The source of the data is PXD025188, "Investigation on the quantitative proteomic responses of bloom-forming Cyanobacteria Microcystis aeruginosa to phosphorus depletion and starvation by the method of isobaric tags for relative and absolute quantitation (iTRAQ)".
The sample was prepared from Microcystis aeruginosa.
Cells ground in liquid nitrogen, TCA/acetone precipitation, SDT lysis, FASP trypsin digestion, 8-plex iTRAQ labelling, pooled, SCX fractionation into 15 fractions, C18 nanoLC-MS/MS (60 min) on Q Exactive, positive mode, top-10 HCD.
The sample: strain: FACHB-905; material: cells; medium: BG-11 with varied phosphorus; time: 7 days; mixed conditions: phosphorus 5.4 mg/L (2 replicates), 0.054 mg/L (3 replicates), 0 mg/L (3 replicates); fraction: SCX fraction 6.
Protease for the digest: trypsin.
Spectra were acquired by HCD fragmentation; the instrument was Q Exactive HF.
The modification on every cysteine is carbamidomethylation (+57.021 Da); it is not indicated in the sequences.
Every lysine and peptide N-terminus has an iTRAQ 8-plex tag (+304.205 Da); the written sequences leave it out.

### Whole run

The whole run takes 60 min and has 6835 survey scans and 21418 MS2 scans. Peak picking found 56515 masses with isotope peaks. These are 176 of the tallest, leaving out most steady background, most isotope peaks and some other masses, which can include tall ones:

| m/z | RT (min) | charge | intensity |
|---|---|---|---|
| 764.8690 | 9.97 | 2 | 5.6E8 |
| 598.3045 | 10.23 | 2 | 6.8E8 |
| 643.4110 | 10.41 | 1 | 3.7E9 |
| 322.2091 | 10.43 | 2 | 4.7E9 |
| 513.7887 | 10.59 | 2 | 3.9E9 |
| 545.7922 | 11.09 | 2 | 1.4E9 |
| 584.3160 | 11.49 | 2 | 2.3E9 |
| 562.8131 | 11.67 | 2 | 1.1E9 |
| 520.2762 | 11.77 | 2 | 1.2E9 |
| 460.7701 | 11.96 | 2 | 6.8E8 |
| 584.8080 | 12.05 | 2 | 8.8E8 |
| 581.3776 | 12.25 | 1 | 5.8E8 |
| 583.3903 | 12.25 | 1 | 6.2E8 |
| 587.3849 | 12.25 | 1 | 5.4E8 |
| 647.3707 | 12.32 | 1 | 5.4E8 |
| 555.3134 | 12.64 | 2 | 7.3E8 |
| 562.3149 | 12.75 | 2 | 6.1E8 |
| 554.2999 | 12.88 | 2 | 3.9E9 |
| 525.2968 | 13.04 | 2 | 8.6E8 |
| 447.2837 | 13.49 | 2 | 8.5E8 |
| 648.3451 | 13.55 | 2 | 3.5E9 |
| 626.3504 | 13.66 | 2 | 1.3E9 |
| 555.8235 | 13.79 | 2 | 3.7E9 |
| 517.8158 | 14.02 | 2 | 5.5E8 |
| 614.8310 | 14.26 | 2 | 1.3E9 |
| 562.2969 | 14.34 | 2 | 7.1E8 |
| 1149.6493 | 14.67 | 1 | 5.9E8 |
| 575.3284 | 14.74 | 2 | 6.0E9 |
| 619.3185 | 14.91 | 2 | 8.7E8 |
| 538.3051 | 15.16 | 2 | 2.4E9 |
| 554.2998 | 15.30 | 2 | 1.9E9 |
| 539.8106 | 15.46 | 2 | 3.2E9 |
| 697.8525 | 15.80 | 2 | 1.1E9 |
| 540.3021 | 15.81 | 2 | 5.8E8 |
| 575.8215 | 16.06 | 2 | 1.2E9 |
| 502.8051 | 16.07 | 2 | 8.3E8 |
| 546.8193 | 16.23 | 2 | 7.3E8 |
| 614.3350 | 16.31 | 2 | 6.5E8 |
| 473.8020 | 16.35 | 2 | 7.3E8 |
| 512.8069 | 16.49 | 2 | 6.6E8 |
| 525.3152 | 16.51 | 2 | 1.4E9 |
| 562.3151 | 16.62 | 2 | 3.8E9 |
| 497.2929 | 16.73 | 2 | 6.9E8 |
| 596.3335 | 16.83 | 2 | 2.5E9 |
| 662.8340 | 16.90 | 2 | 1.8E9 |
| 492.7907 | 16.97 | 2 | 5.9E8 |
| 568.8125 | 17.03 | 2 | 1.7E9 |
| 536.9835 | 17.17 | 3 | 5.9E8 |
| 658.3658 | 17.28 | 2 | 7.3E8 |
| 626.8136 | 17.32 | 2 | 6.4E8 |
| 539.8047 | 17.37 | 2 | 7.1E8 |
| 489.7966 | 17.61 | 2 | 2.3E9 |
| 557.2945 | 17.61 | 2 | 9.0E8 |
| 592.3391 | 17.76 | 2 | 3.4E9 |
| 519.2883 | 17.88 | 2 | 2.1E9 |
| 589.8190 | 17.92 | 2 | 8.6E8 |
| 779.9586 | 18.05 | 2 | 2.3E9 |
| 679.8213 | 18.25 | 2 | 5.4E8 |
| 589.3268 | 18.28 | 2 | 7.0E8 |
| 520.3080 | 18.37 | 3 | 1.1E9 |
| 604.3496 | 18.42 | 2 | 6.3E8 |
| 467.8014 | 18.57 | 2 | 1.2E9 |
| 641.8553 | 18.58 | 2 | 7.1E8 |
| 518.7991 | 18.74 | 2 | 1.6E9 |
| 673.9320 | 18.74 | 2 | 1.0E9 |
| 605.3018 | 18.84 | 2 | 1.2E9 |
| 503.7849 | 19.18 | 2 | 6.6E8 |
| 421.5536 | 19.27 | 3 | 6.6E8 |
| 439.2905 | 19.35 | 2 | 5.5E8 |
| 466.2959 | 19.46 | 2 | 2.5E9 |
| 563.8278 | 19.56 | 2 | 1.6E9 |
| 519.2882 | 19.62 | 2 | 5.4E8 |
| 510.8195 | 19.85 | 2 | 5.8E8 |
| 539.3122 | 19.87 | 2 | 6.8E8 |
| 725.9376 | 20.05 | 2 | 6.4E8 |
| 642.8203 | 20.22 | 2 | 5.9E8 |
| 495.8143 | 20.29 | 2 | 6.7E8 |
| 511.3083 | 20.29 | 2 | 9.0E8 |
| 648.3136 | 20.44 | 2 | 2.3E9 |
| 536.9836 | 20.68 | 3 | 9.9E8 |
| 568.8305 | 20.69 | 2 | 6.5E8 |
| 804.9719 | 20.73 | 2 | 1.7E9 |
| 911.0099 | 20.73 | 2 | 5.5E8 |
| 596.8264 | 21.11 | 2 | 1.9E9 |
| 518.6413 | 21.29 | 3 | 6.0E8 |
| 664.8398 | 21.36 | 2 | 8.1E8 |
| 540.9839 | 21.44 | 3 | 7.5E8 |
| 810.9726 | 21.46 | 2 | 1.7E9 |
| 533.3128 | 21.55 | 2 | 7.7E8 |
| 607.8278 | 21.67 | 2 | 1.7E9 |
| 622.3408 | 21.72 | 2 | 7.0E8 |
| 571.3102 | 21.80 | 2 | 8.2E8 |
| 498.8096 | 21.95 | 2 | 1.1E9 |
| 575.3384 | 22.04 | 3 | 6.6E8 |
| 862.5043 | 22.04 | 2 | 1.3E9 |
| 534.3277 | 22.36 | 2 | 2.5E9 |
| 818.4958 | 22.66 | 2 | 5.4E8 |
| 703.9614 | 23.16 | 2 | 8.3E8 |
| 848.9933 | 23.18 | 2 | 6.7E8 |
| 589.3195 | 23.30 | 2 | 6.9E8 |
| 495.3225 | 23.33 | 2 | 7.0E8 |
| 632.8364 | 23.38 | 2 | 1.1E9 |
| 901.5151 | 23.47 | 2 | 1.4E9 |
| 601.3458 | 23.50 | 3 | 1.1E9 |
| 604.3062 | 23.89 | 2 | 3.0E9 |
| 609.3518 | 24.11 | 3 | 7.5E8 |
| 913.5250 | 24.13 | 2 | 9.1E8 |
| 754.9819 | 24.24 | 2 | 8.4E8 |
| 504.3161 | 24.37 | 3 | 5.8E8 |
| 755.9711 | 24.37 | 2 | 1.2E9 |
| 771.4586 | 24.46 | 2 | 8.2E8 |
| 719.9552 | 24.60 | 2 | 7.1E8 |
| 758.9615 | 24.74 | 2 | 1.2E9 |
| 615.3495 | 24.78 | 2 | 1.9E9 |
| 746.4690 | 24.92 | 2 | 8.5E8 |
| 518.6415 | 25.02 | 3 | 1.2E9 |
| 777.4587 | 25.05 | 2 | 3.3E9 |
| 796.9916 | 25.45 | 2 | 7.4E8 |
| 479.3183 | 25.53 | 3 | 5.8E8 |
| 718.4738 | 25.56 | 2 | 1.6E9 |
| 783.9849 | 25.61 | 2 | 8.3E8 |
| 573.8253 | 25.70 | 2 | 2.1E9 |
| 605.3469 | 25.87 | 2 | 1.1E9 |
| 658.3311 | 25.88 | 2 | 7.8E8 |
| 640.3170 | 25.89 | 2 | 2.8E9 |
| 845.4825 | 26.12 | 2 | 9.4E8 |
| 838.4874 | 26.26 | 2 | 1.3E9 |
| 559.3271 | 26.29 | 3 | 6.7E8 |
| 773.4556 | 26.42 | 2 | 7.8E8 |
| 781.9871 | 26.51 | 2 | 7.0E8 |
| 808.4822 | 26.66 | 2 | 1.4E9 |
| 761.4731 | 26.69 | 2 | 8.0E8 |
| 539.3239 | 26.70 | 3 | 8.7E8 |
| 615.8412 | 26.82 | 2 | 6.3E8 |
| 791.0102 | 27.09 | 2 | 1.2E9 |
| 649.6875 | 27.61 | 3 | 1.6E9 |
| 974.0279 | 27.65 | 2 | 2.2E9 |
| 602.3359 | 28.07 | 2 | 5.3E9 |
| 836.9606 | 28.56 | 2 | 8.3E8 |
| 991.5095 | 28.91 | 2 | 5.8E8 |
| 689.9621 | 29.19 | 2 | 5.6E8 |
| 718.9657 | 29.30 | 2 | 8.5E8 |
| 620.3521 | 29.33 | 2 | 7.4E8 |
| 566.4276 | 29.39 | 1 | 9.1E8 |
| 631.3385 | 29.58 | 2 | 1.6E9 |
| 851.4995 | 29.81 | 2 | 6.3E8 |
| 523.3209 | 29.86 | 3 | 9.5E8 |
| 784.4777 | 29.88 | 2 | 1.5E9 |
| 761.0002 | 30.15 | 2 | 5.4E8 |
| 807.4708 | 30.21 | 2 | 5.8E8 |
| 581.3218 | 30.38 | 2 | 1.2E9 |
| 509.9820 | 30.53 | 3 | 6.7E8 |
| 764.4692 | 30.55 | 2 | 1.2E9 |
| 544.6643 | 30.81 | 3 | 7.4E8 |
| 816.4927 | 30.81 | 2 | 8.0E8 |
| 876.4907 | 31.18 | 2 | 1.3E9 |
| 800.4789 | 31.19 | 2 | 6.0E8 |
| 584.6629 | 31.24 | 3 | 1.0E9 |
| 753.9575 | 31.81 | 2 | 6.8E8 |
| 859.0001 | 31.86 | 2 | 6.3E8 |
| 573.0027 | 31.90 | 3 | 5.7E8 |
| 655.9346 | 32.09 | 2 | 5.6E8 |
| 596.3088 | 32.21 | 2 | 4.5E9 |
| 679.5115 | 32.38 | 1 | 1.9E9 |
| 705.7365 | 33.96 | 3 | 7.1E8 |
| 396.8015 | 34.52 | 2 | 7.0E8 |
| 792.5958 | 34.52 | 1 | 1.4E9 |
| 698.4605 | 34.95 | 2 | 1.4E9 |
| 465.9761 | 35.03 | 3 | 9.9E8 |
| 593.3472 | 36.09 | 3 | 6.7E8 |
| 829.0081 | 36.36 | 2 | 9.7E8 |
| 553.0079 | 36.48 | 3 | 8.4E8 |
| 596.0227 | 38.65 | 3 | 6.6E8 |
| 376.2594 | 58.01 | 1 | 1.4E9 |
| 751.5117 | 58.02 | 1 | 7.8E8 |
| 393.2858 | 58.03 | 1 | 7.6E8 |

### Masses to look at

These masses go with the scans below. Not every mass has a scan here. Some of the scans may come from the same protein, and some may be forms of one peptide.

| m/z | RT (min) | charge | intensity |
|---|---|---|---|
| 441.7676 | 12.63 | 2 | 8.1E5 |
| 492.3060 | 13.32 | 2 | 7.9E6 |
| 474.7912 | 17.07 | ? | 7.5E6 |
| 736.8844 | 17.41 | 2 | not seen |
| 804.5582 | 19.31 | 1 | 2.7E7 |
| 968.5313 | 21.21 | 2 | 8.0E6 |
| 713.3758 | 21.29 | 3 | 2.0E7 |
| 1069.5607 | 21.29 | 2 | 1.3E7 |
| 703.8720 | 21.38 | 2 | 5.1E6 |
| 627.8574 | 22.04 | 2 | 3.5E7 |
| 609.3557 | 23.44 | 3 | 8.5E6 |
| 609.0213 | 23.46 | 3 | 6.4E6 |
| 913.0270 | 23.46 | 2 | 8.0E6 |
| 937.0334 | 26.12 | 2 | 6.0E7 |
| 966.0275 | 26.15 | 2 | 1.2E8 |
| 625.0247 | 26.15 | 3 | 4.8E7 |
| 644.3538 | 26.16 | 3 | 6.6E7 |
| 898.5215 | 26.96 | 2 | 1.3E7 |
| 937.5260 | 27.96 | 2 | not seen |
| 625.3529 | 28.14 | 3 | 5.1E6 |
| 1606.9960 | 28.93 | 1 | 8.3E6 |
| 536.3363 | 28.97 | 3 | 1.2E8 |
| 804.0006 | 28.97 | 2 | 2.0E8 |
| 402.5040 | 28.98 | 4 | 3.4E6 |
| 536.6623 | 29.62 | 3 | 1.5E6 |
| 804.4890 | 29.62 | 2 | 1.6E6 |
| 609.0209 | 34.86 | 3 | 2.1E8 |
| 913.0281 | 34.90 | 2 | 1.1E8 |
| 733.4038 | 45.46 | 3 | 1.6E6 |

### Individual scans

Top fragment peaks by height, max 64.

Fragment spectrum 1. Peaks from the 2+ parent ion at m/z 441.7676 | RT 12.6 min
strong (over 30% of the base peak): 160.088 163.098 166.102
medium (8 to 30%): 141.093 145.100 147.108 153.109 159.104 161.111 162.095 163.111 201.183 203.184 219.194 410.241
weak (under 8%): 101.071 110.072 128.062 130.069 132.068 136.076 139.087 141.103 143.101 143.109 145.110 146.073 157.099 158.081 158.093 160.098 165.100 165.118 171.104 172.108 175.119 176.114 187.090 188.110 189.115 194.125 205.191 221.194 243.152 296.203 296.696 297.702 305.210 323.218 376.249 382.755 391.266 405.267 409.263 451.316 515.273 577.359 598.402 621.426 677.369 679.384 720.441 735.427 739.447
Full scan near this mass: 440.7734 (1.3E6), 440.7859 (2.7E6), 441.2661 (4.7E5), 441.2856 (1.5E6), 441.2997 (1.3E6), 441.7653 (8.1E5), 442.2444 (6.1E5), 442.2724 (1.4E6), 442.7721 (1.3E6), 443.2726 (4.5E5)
Interpretation: unknown

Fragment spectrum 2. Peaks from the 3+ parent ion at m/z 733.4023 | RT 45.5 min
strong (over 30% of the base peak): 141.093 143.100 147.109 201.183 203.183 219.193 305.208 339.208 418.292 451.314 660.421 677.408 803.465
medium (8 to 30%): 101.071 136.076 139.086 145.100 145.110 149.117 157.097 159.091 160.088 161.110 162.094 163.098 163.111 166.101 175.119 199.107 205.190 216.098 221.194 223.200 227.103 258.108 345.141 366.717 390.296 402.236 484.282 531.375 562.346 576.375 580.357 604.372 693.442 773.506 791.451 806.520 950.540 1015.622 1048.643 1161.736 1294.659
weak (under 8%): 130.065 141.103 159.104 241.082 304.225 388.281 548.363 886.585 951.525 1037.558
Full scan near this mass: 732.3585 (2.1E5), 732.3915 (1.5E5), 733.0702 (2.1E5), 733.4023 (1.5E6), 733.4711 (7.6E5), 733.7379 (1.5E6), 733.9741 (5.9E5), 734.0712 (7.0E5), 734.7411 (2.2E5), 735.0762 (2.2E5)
Interpretation: LWQAFSQELNPEK
Match confidence: 99%
Protein: Extracellular solute-binding protein (MAE_25130, B0JHI3)
What each peak is: imm. Q (101.071) | imm. W (159.091) | tag ion (305.208) | y3^2 (339.208) | a1 (390.296) | b1 (418.292) | y1 (451.314) | y2-18 (562.346) | a2 (576.375) | y2 (580.357) | b2 (604.372) | y3 (677.408) | y4 (791.451) | b4 (803.465) | b5 (950.540) | b6 (1037.558) | b8 (1294.659)

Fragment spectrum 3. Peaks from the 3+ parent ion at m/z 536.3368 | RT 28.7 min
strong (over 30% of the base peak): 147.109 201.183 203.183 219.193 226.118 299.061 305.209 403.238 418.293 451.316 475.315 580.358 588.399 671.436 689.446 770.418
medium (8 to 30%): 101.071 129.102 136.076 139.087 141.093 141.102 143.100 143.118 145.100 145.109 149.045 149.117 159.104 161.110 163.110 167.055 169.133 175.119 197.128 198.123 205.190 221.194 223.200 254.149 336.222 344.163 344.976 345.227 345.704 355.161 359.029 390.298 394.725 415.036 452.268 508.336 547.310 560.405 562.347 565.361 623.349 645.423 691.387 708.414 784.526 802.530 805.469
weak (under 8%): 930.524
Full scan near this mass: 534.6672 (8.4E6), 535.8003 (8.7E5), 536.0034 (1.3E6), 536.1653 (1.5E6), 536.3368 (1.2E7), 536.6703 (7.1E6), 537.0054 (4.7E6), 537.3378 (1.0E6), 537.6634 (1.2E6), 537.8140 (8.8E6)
Interpretation: LGITLPQEK
Match confidence: 99%
Protein: DNA-directed RNA polymerase subunit alpha (rpoA, B0JY38)
What each peak is: imm. Q (101.071) | internal-PQ-28 (198.123) | internal-PQ (226.118) | tag ion (305.209) | y3-18^2 (345.704) | internal-PQE (355.161) | a1 (390.298) | y4-17^2 (394.725) | y4^2 (403.238) | b1 (418.293) | y1 (451.316) | b2 (475.315) | a3 (560.405) | y2-18 (562.347) | y2 (580.358) | b3 (588.399) | b4-18 (671.436) | b4 (689.446) | y3-17 (691.387) | y3 (708.414) | b5-18 (784.526) | b5 (802.530) | y4 (805.469)

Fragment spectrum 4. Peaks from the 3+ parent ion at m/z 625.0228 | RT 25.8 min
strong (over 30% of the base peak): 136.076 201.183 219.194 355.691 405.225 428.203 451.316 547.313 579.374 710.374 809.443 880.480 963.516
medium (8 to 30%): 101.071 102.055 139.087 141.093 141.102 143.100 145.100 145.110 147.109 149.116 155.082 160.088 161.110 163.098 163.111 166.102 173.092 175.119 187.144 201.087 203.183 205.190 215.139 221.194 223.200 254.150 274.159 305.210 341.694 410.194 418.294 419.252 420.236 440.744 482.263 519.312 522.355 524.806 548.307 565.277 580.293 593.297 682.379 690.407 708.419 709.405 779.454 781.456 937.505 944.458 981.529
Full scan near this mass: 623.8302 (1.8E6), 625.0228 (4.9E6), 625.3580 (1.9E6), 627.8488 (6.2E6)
Interpretation: NQYVATLAEGAK
Match confidence: 99%
Protein: DNA-directed RNA polymerase subunit alpha (rpoA, B0JY38)
What each peak is: imm. Q (101.071) | imm. E (102.055) | imm. Y (136.076) | internal-AT-18 (155.082) | internal-AT (173.092) | internal-TL-28 (187.144) | internal-AE (201.087) | internal-TL (215.139) | tag ion (305.210) | b1 (419.252) | y1 (451.316) | a2 (519.312) | y2 (522.355) | b2 (547.313) | y3 (579.374) | a3 (682.379) | y4-18 (690.407) | y4 (708.419) | b3 (710.374) | y5 (779.454) | b4 (809.443) | b5 (880.480) | b6-18 (963.516) | b6 (981.529)

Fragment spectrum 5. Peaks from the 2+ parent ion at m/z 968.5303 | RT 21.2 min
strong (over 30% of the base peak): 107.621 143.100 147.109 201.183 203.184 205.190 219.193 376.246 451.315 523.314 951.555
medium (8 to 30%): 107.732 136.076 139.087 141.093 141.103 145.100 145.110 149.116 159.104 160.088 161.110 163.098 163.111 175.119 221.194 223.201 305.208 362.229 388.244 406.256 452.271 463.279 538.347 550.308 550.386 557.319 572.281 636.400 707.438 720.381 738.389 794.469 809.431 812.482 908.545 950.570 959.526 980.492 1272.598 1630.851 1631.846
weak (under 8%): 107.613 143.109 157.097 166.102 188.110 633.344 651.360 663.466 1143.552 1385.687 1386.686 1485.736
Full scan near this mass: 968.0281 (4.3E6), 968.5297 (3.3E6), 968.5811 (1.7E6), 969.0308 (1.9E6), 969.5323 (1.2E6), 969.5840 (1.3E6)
Interpretation: TGSTSAGNYEIVK selected as M+1
Match confidence: 99%
Protein: Extracellular solute-binding protein (MAE_25130, B0JHI3)
What each peak is: imm. Y (136.076) | b1 (406.256) | y1 (451.315) | b2 (463.279) | b3 (550.308) | y2 (550.386) | b4-18 (633.344) | b4 (651.360) | y3 (663.466) | b5-18 (720.381) | b5 (738.389) | b6 (809.431) | parent-17^2 (959.526) | b8 (980.492) | b9 (1143.552) | b10 (1272.598) | b11 (1385.687) | b11 13C (1386.686)

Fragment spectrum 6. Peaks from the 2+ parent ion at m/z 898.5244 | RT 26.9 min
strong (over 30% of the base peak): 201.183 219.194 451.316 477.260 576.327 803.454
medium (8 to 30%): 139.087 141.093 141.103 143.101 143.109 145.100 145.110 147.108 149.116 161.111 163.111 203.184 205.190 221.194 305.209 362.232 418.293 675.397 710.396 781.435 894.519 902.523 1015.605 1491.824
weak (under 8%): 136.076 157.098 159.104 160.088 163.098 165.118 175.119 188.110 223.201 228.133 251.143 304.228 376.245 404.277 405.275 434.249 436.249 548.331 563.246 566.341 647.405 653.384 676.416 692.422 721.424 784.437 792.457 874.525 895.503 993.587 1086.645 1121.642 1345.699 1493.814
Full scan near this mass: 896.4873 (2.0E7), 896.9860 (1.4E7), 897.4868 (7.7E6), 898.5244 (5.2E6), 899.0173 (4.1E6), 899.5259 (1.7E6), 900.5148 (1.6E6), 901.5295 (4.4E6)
Interpretation: GDVVQVIAGSDK
Match confidence: 99%
Protein: Large ribosomal subunit protein uL24 (rplX, B0JHZ2)
What each peak is: tag ion (305.209) | b1 (362.232) | y1 (451.316) | b2 (477.260) | a3 (548.331) | y2 (566.341) | b3 (576.327) | a4 (647.405) | b4 (675.397) | y4 (710.396) | y5 (781.435) | b5 (803.454) | a6 (874.525) | y6 (894.519) | b6 (902.523) | y7 (993.587) | b7 (1015.605) | b8 (1086.645) | y8 (1121.642)

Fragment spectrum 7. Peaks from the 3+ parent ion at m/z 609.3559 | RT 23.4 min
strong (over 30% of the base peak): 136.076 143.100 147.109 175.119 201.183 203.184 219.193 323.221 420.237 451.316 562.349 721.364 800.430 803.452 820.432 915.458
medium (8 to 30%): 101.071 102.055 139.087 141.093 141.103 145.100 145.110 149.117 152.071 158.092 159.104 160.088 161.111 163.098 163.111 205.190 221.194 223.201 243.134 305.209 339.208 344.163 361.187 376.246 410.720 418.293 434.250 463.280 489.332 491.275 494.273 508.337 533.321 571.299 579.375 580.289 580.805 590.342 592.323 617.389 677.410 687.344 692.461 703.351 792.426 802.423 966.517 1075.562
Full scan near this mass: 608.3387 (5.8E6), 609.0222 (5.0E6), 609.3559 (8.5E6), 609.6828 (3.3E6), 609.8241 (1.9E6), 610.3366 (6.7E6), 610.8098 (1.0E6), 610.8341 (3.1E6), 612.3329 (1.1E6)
Interpretation: SAEEVIEALQK selected as M+1
Match confidence: 99%
Protein: DNA-directed RNA polymerase subunit alpha (rpoA, B0JY38)
What each peak is: imm. Q (101.071) | imm. E (102.055) | tag ion (305.209) | y1 (451.316) | b2 (463.280) | y2-17 (562.349) | y2 (579.375) | b3 (592.323) | y3 (692.461) | b4-18 (703.351) | b4 (721.364) | b5-18 (802.423) | b5 (820.432)

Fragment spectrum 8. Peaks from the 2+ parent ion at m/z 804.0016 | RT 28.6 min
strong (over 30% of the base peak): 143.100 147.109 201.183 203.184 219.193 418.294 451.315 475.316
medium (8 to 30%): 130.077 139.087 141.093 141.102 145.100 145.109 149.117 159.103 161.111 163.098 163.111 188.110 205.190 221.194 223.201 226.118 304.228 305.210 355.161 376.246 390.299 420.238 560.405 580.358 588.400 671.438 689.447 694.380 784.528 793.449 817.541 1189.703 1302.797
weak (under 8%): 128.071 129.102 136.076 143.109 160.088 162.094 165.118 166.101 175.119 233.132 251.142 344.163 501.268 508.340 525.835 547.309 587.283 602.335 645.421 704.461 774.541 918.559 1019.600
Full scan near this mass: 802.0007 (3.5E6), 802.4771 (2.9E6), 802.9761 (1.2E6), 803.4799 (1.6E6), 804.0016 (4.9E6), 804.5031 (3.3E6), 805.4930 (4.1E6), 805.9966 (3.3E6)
Same neutral mass as scan 3, at another charge and at about the same time. The peaks in common include scan 3's b1, b2, b3, b4, y1 and y2.
Interpretation: LGITLPQEK
Match confidence: 98%
Protein: DNA-directed RNA polymerase subunit alpha (rpoA, B0JY38)
What each peak is: tag ion (305.210) | internal-PQE (355.161) | a1 (390.299) | b1 (418.294) | y1 (451.315) | b2 (475.316) | a3 (560.405) | y2 (580.358) | b3 (588.400) | b4-18 (671.438) | b4 (689.447) | y5 (918.559) | y6 (1019.600) | y8 (1189.703)

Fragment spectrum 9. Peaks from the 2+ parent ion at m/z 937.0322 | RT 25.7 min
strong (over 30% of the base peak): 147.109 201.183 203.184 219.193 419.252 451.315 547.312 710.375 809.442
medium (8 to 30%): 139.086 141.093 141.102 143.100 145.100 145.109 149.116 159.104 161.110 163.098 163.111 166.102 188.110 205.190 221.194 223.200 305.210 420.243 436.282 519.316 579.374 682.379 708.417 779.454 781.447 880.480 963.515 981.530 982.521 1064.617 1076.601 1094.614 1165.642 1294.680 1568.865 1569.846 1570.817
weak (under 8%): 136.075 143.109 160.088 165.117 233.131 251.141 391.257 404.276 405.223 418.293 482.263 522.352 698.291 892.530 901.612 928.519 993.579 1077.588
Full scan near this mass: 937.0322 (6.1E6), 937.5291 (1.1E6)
Same neutral mass as scan 4, in a different charge state and at about the same time. Shared peaks include scan 4's b4, b5, b6, y1, y2, y3, y4 and y5.
Interpretation: NQYVATLAEGAK
Match confidence: 99%
Protein: DNA-directed RNA polymerase subunit alpha (rpoA, B0JY38)
What each peak is: imm. Y (136.075) | tag ion (305.210) | a1 (391.257) | b1 (419.252) | y1 (451.315) | a2 (519.316) | y2 (522.352) | b2 (547.312) | y3 (579.374) | a3 (682.379) | y4 (708.417) | b3 (710.375) | y5 (779.454) | a4 (781.447) | b4 (809.442) | b5 (880.480) | y6 (892.530) | parent-17^2 (928.519) | b6-18 (963.515) | b6 (981.530) | y7 (993.579) | y8 (1064.617) | b7-18 (1076.601) | b7-17 (1077.588) | b7 (1094.614) | b8 (1165.642) | b9 (1294.680)

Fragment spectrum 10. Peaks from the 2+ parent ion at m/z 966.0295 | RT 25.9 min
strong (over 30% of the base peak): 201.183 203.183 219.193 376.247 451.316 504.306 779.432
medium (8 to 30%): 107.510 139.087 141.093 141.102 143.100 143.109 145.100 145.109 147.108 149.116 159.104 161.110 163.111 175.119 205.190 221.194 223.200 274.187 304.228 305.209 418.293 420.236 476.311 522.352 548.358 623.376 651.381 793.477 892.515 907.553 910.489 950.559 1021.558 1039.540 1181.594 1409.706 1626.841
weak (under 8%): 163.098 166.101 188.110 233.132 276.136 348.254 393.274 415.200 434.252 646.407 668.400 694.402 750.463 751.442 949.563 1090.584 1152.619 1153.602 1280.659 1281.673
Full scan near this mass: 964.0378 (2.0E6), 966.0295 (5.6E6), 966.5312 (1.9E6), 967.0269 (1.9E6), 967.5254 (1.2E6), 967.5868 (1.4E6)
Interpretation: AQFQIECVEAK
Match confidence: 99%
Protein: DNA-directed RNA polymerase subunit alpha (rpoA, B0JY38)
What each peak is: a1 (348.254) | b1 (376.247) | y1 (451.316) | a2 (476.311) | b2 (504.306) | y2 (522.352) | a3 (623.376) | b3 (651.381) | y4 (750.463) | a4 (751.442) | b4 (779.432) | b5 (892.515) | y5 (910.489) | b6 (1021.558) | y6 (1039.540) | y7 (1152.619) | b7 (1181.594) | b8 (1280.659) | b8 13C (1281.673) | b9 (1409.706)

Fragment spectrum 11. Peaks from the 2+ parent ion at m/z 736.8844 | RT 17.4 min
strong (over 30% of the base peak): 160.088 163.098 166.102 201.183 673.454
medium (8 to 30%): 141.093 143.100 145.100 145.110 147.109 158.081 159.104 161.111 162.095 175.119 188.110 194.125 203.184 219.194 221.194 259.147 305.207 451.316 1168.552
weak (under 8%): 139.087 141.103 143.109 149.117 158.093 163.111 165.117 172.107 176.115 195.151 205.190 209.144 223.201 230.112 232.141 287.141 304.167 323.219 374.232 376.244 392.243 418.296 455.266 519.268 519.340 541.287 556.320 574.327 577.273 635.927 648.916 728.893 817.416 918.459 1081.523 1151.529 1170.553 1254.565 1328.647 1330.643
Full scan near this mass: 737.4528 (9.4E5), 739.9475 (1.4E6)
Interpretation: SYTNQ[+0.9840]TQIGR
Match confidence: 80%
Next best: SYTN[+0.9840]QTQIGR [10%]; none of these [10%]
The doubt is over which residue is modified.
Protein: DNA-directed RNA polymerase subunit alpha (rpoA, B0JY38)
What each peak is (top candidate): y1-17 (158.093) | y1 (175.119) | y2 (232.141) | b1 (392.243) | y5-18 (556.320) | y5 (574.327) | y7 (817.416) | y8 (918.459) | y9 (1081.523)

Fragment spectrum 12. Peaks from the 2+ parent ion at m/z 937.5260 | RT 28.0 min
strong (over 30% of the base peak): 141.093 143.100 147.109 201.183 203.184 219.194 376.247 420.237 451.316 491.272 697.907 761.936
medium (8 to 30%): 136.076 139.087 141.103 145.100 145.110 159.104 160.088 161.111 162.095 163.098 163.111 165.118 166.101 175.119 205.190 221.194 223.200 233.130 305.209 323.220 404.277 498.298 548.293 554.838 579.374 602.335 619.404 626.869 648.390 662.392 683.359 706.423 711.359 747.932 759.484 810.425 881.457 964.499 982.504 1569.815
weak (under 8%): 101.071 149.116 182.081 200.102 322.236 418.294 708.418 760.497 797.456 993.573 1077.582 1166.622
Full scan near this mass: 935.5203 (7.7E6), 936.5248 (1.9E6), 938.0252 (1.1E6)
Compared with scan 9, this peptide measures about 0.99 Da heavier. The peaks in common include scan 9's y1, y3, y4 and y7. Shifted by that mass: scan 9's b1 to 420.237, b2 to 548.293, b3 to 711.359, b4 to 810.425, b5 to 881.457.
Interpretation: N[+0.9840]QYVATLAEGAK
Match confidence: 99%
Protein: DNA-directed RNA polymerase subunit alpha (rpoA, B0JY38)
What each peak is: imm. Q (101.071) | imm. Y (136.076) | tag ion (305.209) | b1 (420.237) | y1 (451.316) | b2 (548.293) | y3 (579.374) | a3 (683.359) | y4 (708.418) | b3 (711.359) | b4 (810.425) | b5 (881.457) | b6-18 (964.499) | b6 (982.504) | y7 (993.573) | b7-18 (1077.582) | b8 (1166.622)

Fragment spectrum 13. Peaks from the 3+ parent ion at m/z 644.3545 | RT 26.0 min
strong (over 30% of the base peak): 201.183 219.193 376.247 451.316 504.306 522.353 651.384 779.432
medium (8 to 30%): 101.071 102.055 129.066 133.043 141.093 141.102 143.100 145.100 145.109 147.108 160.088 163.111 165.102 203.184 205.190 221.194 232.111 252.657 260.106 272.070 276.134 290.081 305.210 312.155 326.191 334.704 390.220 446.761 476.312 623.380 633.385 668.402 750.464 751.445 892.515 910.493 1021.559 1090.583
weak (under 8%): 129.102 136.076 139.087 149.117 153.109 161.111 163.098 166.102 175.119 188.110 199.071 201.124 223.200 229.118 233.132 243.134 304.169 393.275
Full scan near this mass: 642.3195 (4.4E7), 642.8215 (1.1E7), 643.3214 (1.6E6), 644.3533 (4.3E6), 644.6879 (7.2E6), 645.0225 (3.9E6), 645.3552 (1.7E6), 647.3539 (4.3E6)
Same neutral mass as scan 10, at another charge and at about the same time. The peaks in common include scan 10's b2, b4, b5, b6, y1, y2, y4 and y5.
Interpretation: AQFQIECVEAK
Match confidence: 99%
Protein: DNA-directed RNA polymerase subunit alpha (rpoA, B0JY38)
What each peak is: imm. Q (101.071) | imm. E (102.055) | imm. C(cam) (133.043) | internal-VE-28 (201.124) | internal-VE (229.118) | internal-CV-28 (232.111) | internal-IE (243.134) | internal-CV (260.106) | internal-EC-18 (272.070) | internal-QF (276.134) | internal-EC (290.081) | tag ion (305.210) | b1 (376.247) | y1 (451.316) | a2 (476.312) | b2 (504.306) | y2 (522.353) | a3 (623.380) | y3-18 (633.385) | y4 (750.464) | b4 (779.432) | b5 (892.515) | y5 (910.493) | b6 (1021.559)

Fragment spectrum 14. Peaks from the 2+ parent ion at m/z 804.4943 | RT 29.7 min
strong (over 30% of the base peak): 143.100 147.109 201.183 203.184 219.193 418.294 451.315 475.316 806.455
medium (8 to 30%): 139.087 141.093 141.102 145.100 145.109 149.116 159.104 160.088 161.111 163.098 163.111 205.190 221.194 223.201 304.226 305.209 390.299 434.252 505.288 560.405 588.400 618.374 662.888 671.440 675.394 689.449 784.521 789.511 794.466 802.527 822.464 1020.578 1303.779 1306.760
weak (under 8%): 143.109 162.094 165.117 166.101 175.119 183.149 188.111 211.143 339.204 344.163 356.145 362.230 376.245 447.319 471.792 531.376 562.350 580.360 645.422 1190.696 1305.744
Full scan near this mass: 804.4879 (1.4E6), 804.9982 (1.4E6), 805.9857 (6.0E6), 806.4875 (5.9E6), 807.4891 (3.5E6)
Relative to scan 8, this peptide measures about 0.99 Da heavier. The peaks in common include that scan's b1, b2, b3, b4, y1 and y2. Shifted by that mass: scan 8's y6 to 1020.578, y8 to 1190.696.
Interpretation: LGITLPQ[+0.9840]EK
Match confidence: 98%
Protein: DNA-directed RNA polymerase subunit alpha (rpoA, B0JY38)
What each peak is: tag ion (305.209) | internal-PQ[+0.9840]E (356.145) | a1 (390.299) | b1 (418.294) | a2 (447.319) | y1 (451.315) | b2 (475.316) | a3 (560.405) | y2-18 (562.350) | y2 (580.360) | b3 (588.400) | b4-18 (671.440) | b4 (689.449) | b5-18 (784.521) | b5 (802.527) | y4 (806.455) | y6 (1020.578) | y8 (1190.696)

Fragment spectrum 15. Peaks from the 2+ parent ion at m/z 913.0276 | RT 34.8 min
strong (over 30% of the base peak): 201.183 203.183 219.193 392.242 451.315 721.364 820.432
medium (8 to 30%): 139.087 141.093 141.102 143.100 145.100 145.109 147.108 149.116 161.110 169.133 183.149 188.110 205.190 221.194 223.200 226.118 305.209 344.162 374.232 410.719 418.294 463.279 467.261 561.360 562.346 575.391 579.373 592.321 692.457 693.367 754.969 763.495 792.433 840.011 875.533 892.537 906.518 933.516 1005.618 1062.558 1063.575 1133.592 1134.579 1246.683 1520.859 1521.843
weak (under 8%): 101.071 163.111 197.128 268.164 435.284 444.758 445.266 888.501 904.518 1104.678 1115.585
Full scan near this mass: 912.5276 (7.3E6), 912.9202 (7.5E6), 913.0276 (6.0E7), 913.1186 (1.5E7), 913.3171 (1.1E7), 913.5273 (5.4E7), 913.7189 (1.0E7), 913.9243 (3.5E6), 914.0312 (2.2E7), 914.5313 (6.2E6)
Interpretation: SAEEVIEALQK
Match confidence: 99%
Protein: DNA-directed RNA polymerase subunit alpha (rpoA, B0JY38)
What each peak is: imm. Q (101.071) | tag ion (305.209) | b1 (392.242) | a2 (435.284) | b2-18 (445.266) | y1 (451.315) | b2 (463.279) | y2-18 (561.360) | y2-17 (562.346) | y2 (579.373) | b3 (592.321) | y3 (692.457) | a4 (693.367) | b4 (721.364) | y4 (763.495) | a5 (792.433) | b5 (820.432) | y5 (892.537) | parent-17^2 (904.518) | b6 (933.516) | y6 (1005.618) | b7 (1062.558) | y7 (1104.678) | b8-18 (1115.585) | b8 (1133.592) | b9 (1246.683)

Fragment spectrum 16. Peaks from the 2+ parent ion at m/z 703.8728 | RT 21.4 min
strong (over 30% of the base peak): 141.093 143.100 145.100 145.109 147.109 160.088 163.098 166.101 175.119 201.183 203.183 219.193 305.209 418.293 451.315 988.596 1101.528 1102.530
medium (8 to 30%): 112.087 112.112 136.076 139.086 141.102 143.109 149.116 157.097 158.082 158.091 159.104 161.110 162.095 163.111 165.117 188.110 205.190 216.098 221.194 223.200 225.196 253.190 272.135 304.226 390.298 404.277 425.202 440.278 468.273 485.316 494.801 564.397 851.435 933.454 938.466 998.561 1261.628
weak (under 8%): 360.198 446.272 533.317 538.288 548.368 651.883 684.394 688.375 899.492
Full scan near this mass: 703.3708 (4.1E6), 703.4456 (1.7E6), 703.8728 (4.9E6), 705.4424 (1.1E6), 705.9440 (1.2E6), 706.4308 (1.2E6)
Interpretation: YSYTNLANR selected as M+1
Match confidence: 90%
Protein: Ribonuclease Z (rnz, B0JGG3)
What each peak is: imm. R-17 (112.087) | imm. Y (136.076) | y1-17 (158.091) | y1 (175.119) | y2-17 (272.135) | y3 (360.198) | a1 (440.278) | b1 (468.273) | y6 (688.375) | y7 (851.435) | b5 (933.454) | y8 (938.466)

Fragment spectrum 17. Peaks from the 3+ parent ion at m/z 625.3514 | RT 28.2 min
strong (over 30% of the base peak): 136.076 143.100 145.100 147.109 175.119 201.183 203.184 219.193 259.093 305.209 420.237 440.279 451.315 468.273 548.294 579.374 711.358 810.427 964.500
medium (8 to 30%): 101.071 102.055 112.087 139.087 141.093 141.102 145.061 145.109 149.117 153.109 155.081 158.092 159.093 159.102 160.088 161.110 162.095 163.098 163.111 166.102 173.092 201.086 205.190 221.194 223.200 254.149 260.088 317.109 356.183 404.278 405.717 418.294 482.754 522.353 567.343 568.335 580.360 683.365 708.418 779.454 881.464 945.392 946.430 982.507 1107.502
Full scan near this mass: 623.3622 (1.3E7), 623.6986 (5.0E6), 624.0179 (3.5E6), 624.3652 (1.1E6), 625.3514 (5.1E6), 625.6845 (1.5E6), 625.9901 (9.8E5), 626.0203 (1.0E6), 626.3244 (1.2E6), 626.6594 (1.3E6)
The same neutral mass as scan 12, at another charge and at about the same time. Recurring here: that scan's b2, b3, b4, b5, b6, y1, y3 and y4.
Interpretation: N[+0.9840]QYVATLAEGAK
Match confidence: 98%
Protein: DNA-directed RNA polymerase subunit alpha (rpoA, B0JY38)
What each peak is: imm. Q (101.071) | imm. E (102.055) | imm. Y (136.076) | tag ion (305.209) | b1 (420.237) | y1 (451.315) | y2 (522.353) | b2 (548.294) | y3 (579.374) | a3 (683.365) | y4 (708.418) | b3 (711.358) | y5 (779.454) | b4 (810.427) | b5 (881.464) | b6-18 (964.500) | b6 (982.507)

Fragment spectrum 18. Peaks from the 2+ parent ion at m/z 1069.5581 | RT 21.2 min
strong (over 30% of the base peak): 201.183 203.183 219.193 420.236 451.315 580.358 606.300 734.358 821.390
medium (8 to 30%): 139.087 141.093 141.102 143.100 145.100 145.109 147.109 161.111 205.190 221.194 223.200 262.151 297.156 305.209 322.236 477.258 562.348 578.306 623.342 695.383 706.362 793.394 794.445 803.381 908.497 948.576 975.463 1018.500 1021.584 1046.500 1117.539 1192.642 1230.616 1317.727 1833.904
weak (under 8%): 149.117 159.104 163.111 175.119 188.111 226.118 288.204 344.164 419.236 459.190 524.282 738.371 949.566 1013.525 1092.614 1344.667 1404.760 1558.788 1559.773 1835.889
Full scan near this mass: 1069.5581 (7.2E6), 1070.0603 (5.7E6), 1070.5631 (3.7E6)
Interpretation: DGEQSPGAALNVDEK
Match confidence: 99%
Protein: 2-isopropylmalate synthase (leuA, B0JGK2)
What each peak is: internal-PGA (226.118) | internal-PGAA (297.156) | tag ion (305.209) | b1 (420.236) | y1 (451.315) | b2 (477.258) | internal-PGAALN (524.282) | y2-18 (562.348) | a3 (578.306) | y2 (580.358) | b3 (606.300) | y3 (695.383) | a4 (706.362) | b4 (734.358) | a5 (793.394) | y4 (794.445) | b5-18 (803.381) | b5 (821.390) | y5 (908.497) | b7 (975.463) | a8 (1018.500) | y6 (1021.584) | b8 (1046.500) | y7 (1092.614) | b9 (1117.539) | b10 (1230.616) | y10 (1317.727) | b11 (1344.667) | y11 (1404.760)

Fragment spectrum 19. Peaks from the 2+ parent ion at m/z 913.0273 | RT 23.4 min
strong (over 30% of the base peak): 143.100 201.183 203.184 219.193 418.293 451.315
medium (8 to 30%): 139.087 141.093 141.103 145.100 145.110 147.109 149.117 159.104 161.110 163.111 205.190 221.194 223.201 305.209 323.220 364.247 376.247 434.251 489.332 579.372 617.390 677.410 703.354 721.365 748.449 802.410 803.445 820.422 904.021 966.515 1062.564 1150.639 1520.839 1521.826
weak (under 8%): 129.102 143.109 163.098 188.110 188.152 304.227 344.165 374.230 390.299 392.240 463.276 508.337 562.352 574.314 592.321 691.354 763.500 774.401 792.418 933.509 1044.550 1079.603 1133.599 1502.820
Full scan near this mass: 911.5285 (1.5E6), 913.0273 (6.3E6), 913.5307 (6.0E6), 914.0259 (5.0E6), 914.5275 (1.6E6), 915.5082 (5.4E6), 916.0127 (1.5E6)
The same precursor as scan 15, but 11 min earlier. The peaks in common include scan 15's b4, b5, b6, b7, b8, y1, y2 and y4.
Interpretation: SAEEVIEALQK
Match confidence: 99%
Protein: DNA-directed RNA polymerase subunit alpha (rpoA, B0JY38)
What each peak is: tag ion (305.209) | a1 (364.247) | b1 (392.240) | y1 (451.315) | b2 (463.276) | y2-17 (562.352) | b3-18 (574.314) | y2 (579.372) | b3 (592.321) | b4-18 (703.354) | b4 (721.365) | y4 (763.500) | b5-18 (802.410) | b5 (820.422) | parent-18^2 (904.021) | b6 (933.509) | b7-18 (1044.550) | b7 (1062.564) | b8 (1133.599)

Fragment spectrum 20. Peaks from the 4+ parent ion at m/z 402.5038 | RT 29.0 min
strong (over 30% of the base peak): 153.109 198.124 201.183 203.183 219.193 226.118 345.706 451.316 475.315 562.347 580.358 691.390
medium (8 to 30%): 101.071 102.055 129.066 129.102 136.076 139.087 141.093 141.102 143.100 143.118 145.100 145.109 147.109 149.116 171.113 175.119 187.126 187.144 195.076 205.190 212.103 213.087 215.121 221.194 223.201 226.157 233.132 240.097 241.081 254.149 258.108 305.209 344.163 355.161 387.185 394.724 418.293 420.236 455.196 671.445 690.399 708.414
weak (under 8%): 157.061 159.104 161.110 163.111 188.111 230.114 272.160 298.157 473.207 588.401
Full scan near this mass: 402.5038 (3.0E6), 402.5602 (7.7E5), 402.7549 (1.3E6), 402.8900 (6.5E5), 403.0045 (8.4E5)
The same neutral mass as scan 3, in a different charge state and at about the same time. Recurring here: that scan's b1, b2, b3, y1, y2 and y3.
Interpretation: LGITLPQEK
Match confidence: 99%
Protein: DNA-directed RNA polymerase subunit alpha (rpoA, B0JY38)
What each peak is: imm. Q (101.071) | imm. E (102.055) | internal-GIT-18 (254.149) | internal-GIT (272.160) | tag ion (305.209) | y3-18^2 (345.706) | internal-PQE (355.161) | y4-17^2 (394.724) | b1 (418.293) | y1 (451.316) | b2 (475.315) | y2-18 (562.347) | y2 (580.358) | b3 (588.401) | y3-18 (690.399) | y3-17 (691.390) | y3 (708.414)

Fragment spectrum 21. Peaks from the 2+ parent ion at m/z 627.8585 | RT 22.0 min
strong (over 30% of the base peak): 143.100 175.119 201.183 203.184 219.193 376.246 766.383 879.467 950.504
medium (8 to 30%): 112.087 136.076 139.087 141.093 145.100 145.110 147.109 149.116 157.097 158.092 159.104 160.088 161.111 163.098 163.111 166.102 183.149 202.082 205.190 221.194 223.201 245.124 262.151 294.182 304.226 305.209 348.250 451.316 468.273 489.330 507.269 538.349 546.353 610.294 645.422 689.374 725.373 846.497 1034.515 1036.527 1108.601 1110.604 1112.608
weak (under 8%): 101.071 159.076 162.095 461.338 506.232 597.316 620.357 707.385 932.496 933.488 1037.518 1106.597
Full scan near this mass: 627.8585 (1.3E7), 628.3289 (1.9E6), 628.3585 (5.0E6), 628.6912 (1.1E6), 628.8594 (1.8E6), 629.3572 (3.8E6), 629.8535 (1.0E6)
Interpretation: AIGVSNFSR
Match confidence: 99%
Protein: Aldo/keto reductase (MAE_41420, B0JR95)
What each peak is: imm. R-17 (112.087) | y1-17 (158.092) | y1 (175.119) | y2-17 (245.124) | y2 (262.151) | b1 (376.246) | a2 (461.338) | b2 (489.330) | y4-17 (506.232) | b3 (546.353) | y5 (610.294) | b4 (645.422) | y7 (766.383) | b6 (846.497) | y8 (879.467)

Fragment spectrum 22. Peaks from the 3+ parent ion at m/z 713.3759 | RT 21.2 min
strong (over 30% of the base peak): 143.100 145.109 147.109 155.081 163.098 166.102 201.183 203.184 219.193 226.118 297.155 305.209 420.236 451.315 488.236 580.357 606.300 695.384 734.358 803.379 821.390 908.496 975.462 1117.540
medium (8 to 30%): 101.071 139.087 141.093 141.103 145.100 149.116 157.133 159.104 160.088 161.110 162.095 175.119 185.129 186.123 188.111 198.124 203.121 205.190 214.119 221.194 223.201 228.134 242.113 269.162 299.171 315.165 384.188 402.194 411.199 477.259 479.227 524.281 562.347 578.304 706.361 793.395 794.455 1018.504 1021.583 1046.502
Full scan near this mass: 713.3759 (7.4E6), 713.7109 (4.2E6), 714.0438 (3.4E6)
The same neutral mass as scan 18, at another charge and at about the same time. Recurring here: that scan's b8, b9, y1, y2, y3, y4, y5 and y6.
Interpretation: DGEQSPGAALNVDEK
Match confidence: 99%
Protein: 2-isopropylmalate synthase (leuA, B0JGK2)
What each peak is: imm. Q (101.071) | internal-PG (155.081) | internal-AL-28 (157.133) | internal-AL (185.129) | internal-NV-28 (186.123) | internal-NV (214.119) | internal-PGA (226.118) | internal-LN (228.134) | internal-SPG (242.113) | internal-PGAA (297.155) | internal-ALN (299.171) | tag ion (305.209) | b1 (420.236) | y1 (451.315) | b2 (477.259) | internal-PGAALN (524.281) | y2-18 (562.347) | a3 (578.304) | y2 (580.357) | b3 (606.300) | y3 (695.384) | a4 (706.361) | b4 (734.358) | a5 (793.395) | y4 (794.455) | b5-18 (803.379) | b5 (821.390) | y5 (908.496) | b7 (975.462) | a8 (1018.504) | y6 (1021.583) | b8 (1046.502) | b9 (1117.540)

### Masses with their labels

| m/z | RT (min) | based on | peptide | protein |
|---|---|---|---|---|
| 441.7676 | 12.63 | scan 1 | not assigned | - |
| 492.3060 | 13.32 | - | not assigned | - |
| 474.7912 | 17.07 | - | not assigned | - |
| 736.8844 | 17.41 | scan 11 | SYTNQ[+0.9840]TQIGR (site uncertain) | rpoA |
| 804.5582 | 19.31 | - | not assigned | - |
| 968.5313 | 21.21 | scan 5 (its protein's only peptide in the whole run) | TGSTSAGNYEIVK selected as M+1 | Extracellular solute-binding protein (B0JHI3) (rests on one peptide) |
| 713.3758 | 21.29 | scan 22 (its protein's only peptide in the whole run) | DGEQSPGAALNVDEK | leuA (rests on one peptide) |
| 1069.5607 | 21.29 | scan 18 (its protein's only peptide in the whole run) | DGEQSPGAALNVDEK | leuA (rests on one peptide) |
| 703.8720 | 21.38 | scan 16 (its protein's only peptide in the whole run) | YSYTNLANR selected as M+1 | rnz (rests on one peptide) |
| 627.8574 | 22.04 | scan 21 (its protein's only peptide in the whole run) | AIGVSNFSR | Aldo/keto reductase (B0JR95) (rests on one peptide) |
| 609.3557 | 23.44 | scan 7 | SAEEVIEALQK selected as M+1 | rpoA |
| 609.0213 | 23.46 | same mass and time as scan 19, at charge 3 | SAEEVIEALQK | rpoA |
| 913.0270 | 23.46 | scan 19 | SAEEVIEALQK | rpoA |
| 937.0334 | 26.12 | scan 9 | NQYVATLAEGAK | rpoA |
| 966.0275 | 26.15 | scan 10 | AQFQIECVEAK | rpoA |
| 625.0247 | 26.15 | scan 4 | NQYVATLAEGAK | rpoA |
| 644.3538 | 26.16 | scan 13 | AQFQIECVEAK | rpoA |
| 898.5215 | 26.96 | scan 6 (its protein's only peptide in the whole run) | GDVVQVIAGSDK | rplX (rests on one peptide) |
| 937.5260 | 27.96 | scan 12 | N[+0.9840]QYVATLAEGAK | rpoA |
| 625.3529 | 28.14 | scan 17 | N[+0.9840]QYVATLAEGAK | rpoA |
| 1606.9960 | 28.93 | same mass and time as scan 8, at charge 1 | LGITLPQEK | rpoA |
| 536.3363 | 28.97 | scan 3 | LGITLPQEK | rpoA |
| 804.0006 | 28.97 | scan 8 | LGITLPQEK | rpoA |
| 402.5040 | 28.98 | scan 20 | LGITLPQEK | rpoA |
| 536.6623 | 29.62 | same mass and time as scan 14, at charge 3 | LGITLPQ[+0.9840]EK | rpoA |
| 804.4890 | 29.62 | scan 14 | LGITLPQ[+0.9840]EK | rpoA |
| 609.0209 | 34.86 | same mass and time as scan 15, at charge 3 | SAEEVIEALQK | rpoA |
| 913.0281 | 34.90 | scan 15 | SAEEVIEALQK | rpoA |
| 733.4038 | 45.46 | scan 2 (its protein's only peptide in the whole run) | LWQAFSQELNPEK | Extracellular solute-binding protein (B0JHI3) (rests on one peptide) |

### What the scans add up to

- Scans 2 and 5: 2 peptides of Extracellular solute-binding protein (MAE_25130, B0JHI3). These scans cover residues 140-152 and 509-521 of its 577 residues.
- Scans 3, 4, 7, 8, 9, 10, 11, 12, 13, 14, 15, 17, 19 and 20: 5 peptides of DNA-directed RNA polymerase subunit alpha (rpoA, B0JY38). These scans cover residues 2-12, 89-98, 124-135, 291-301 and 303-311 of its 313 residues.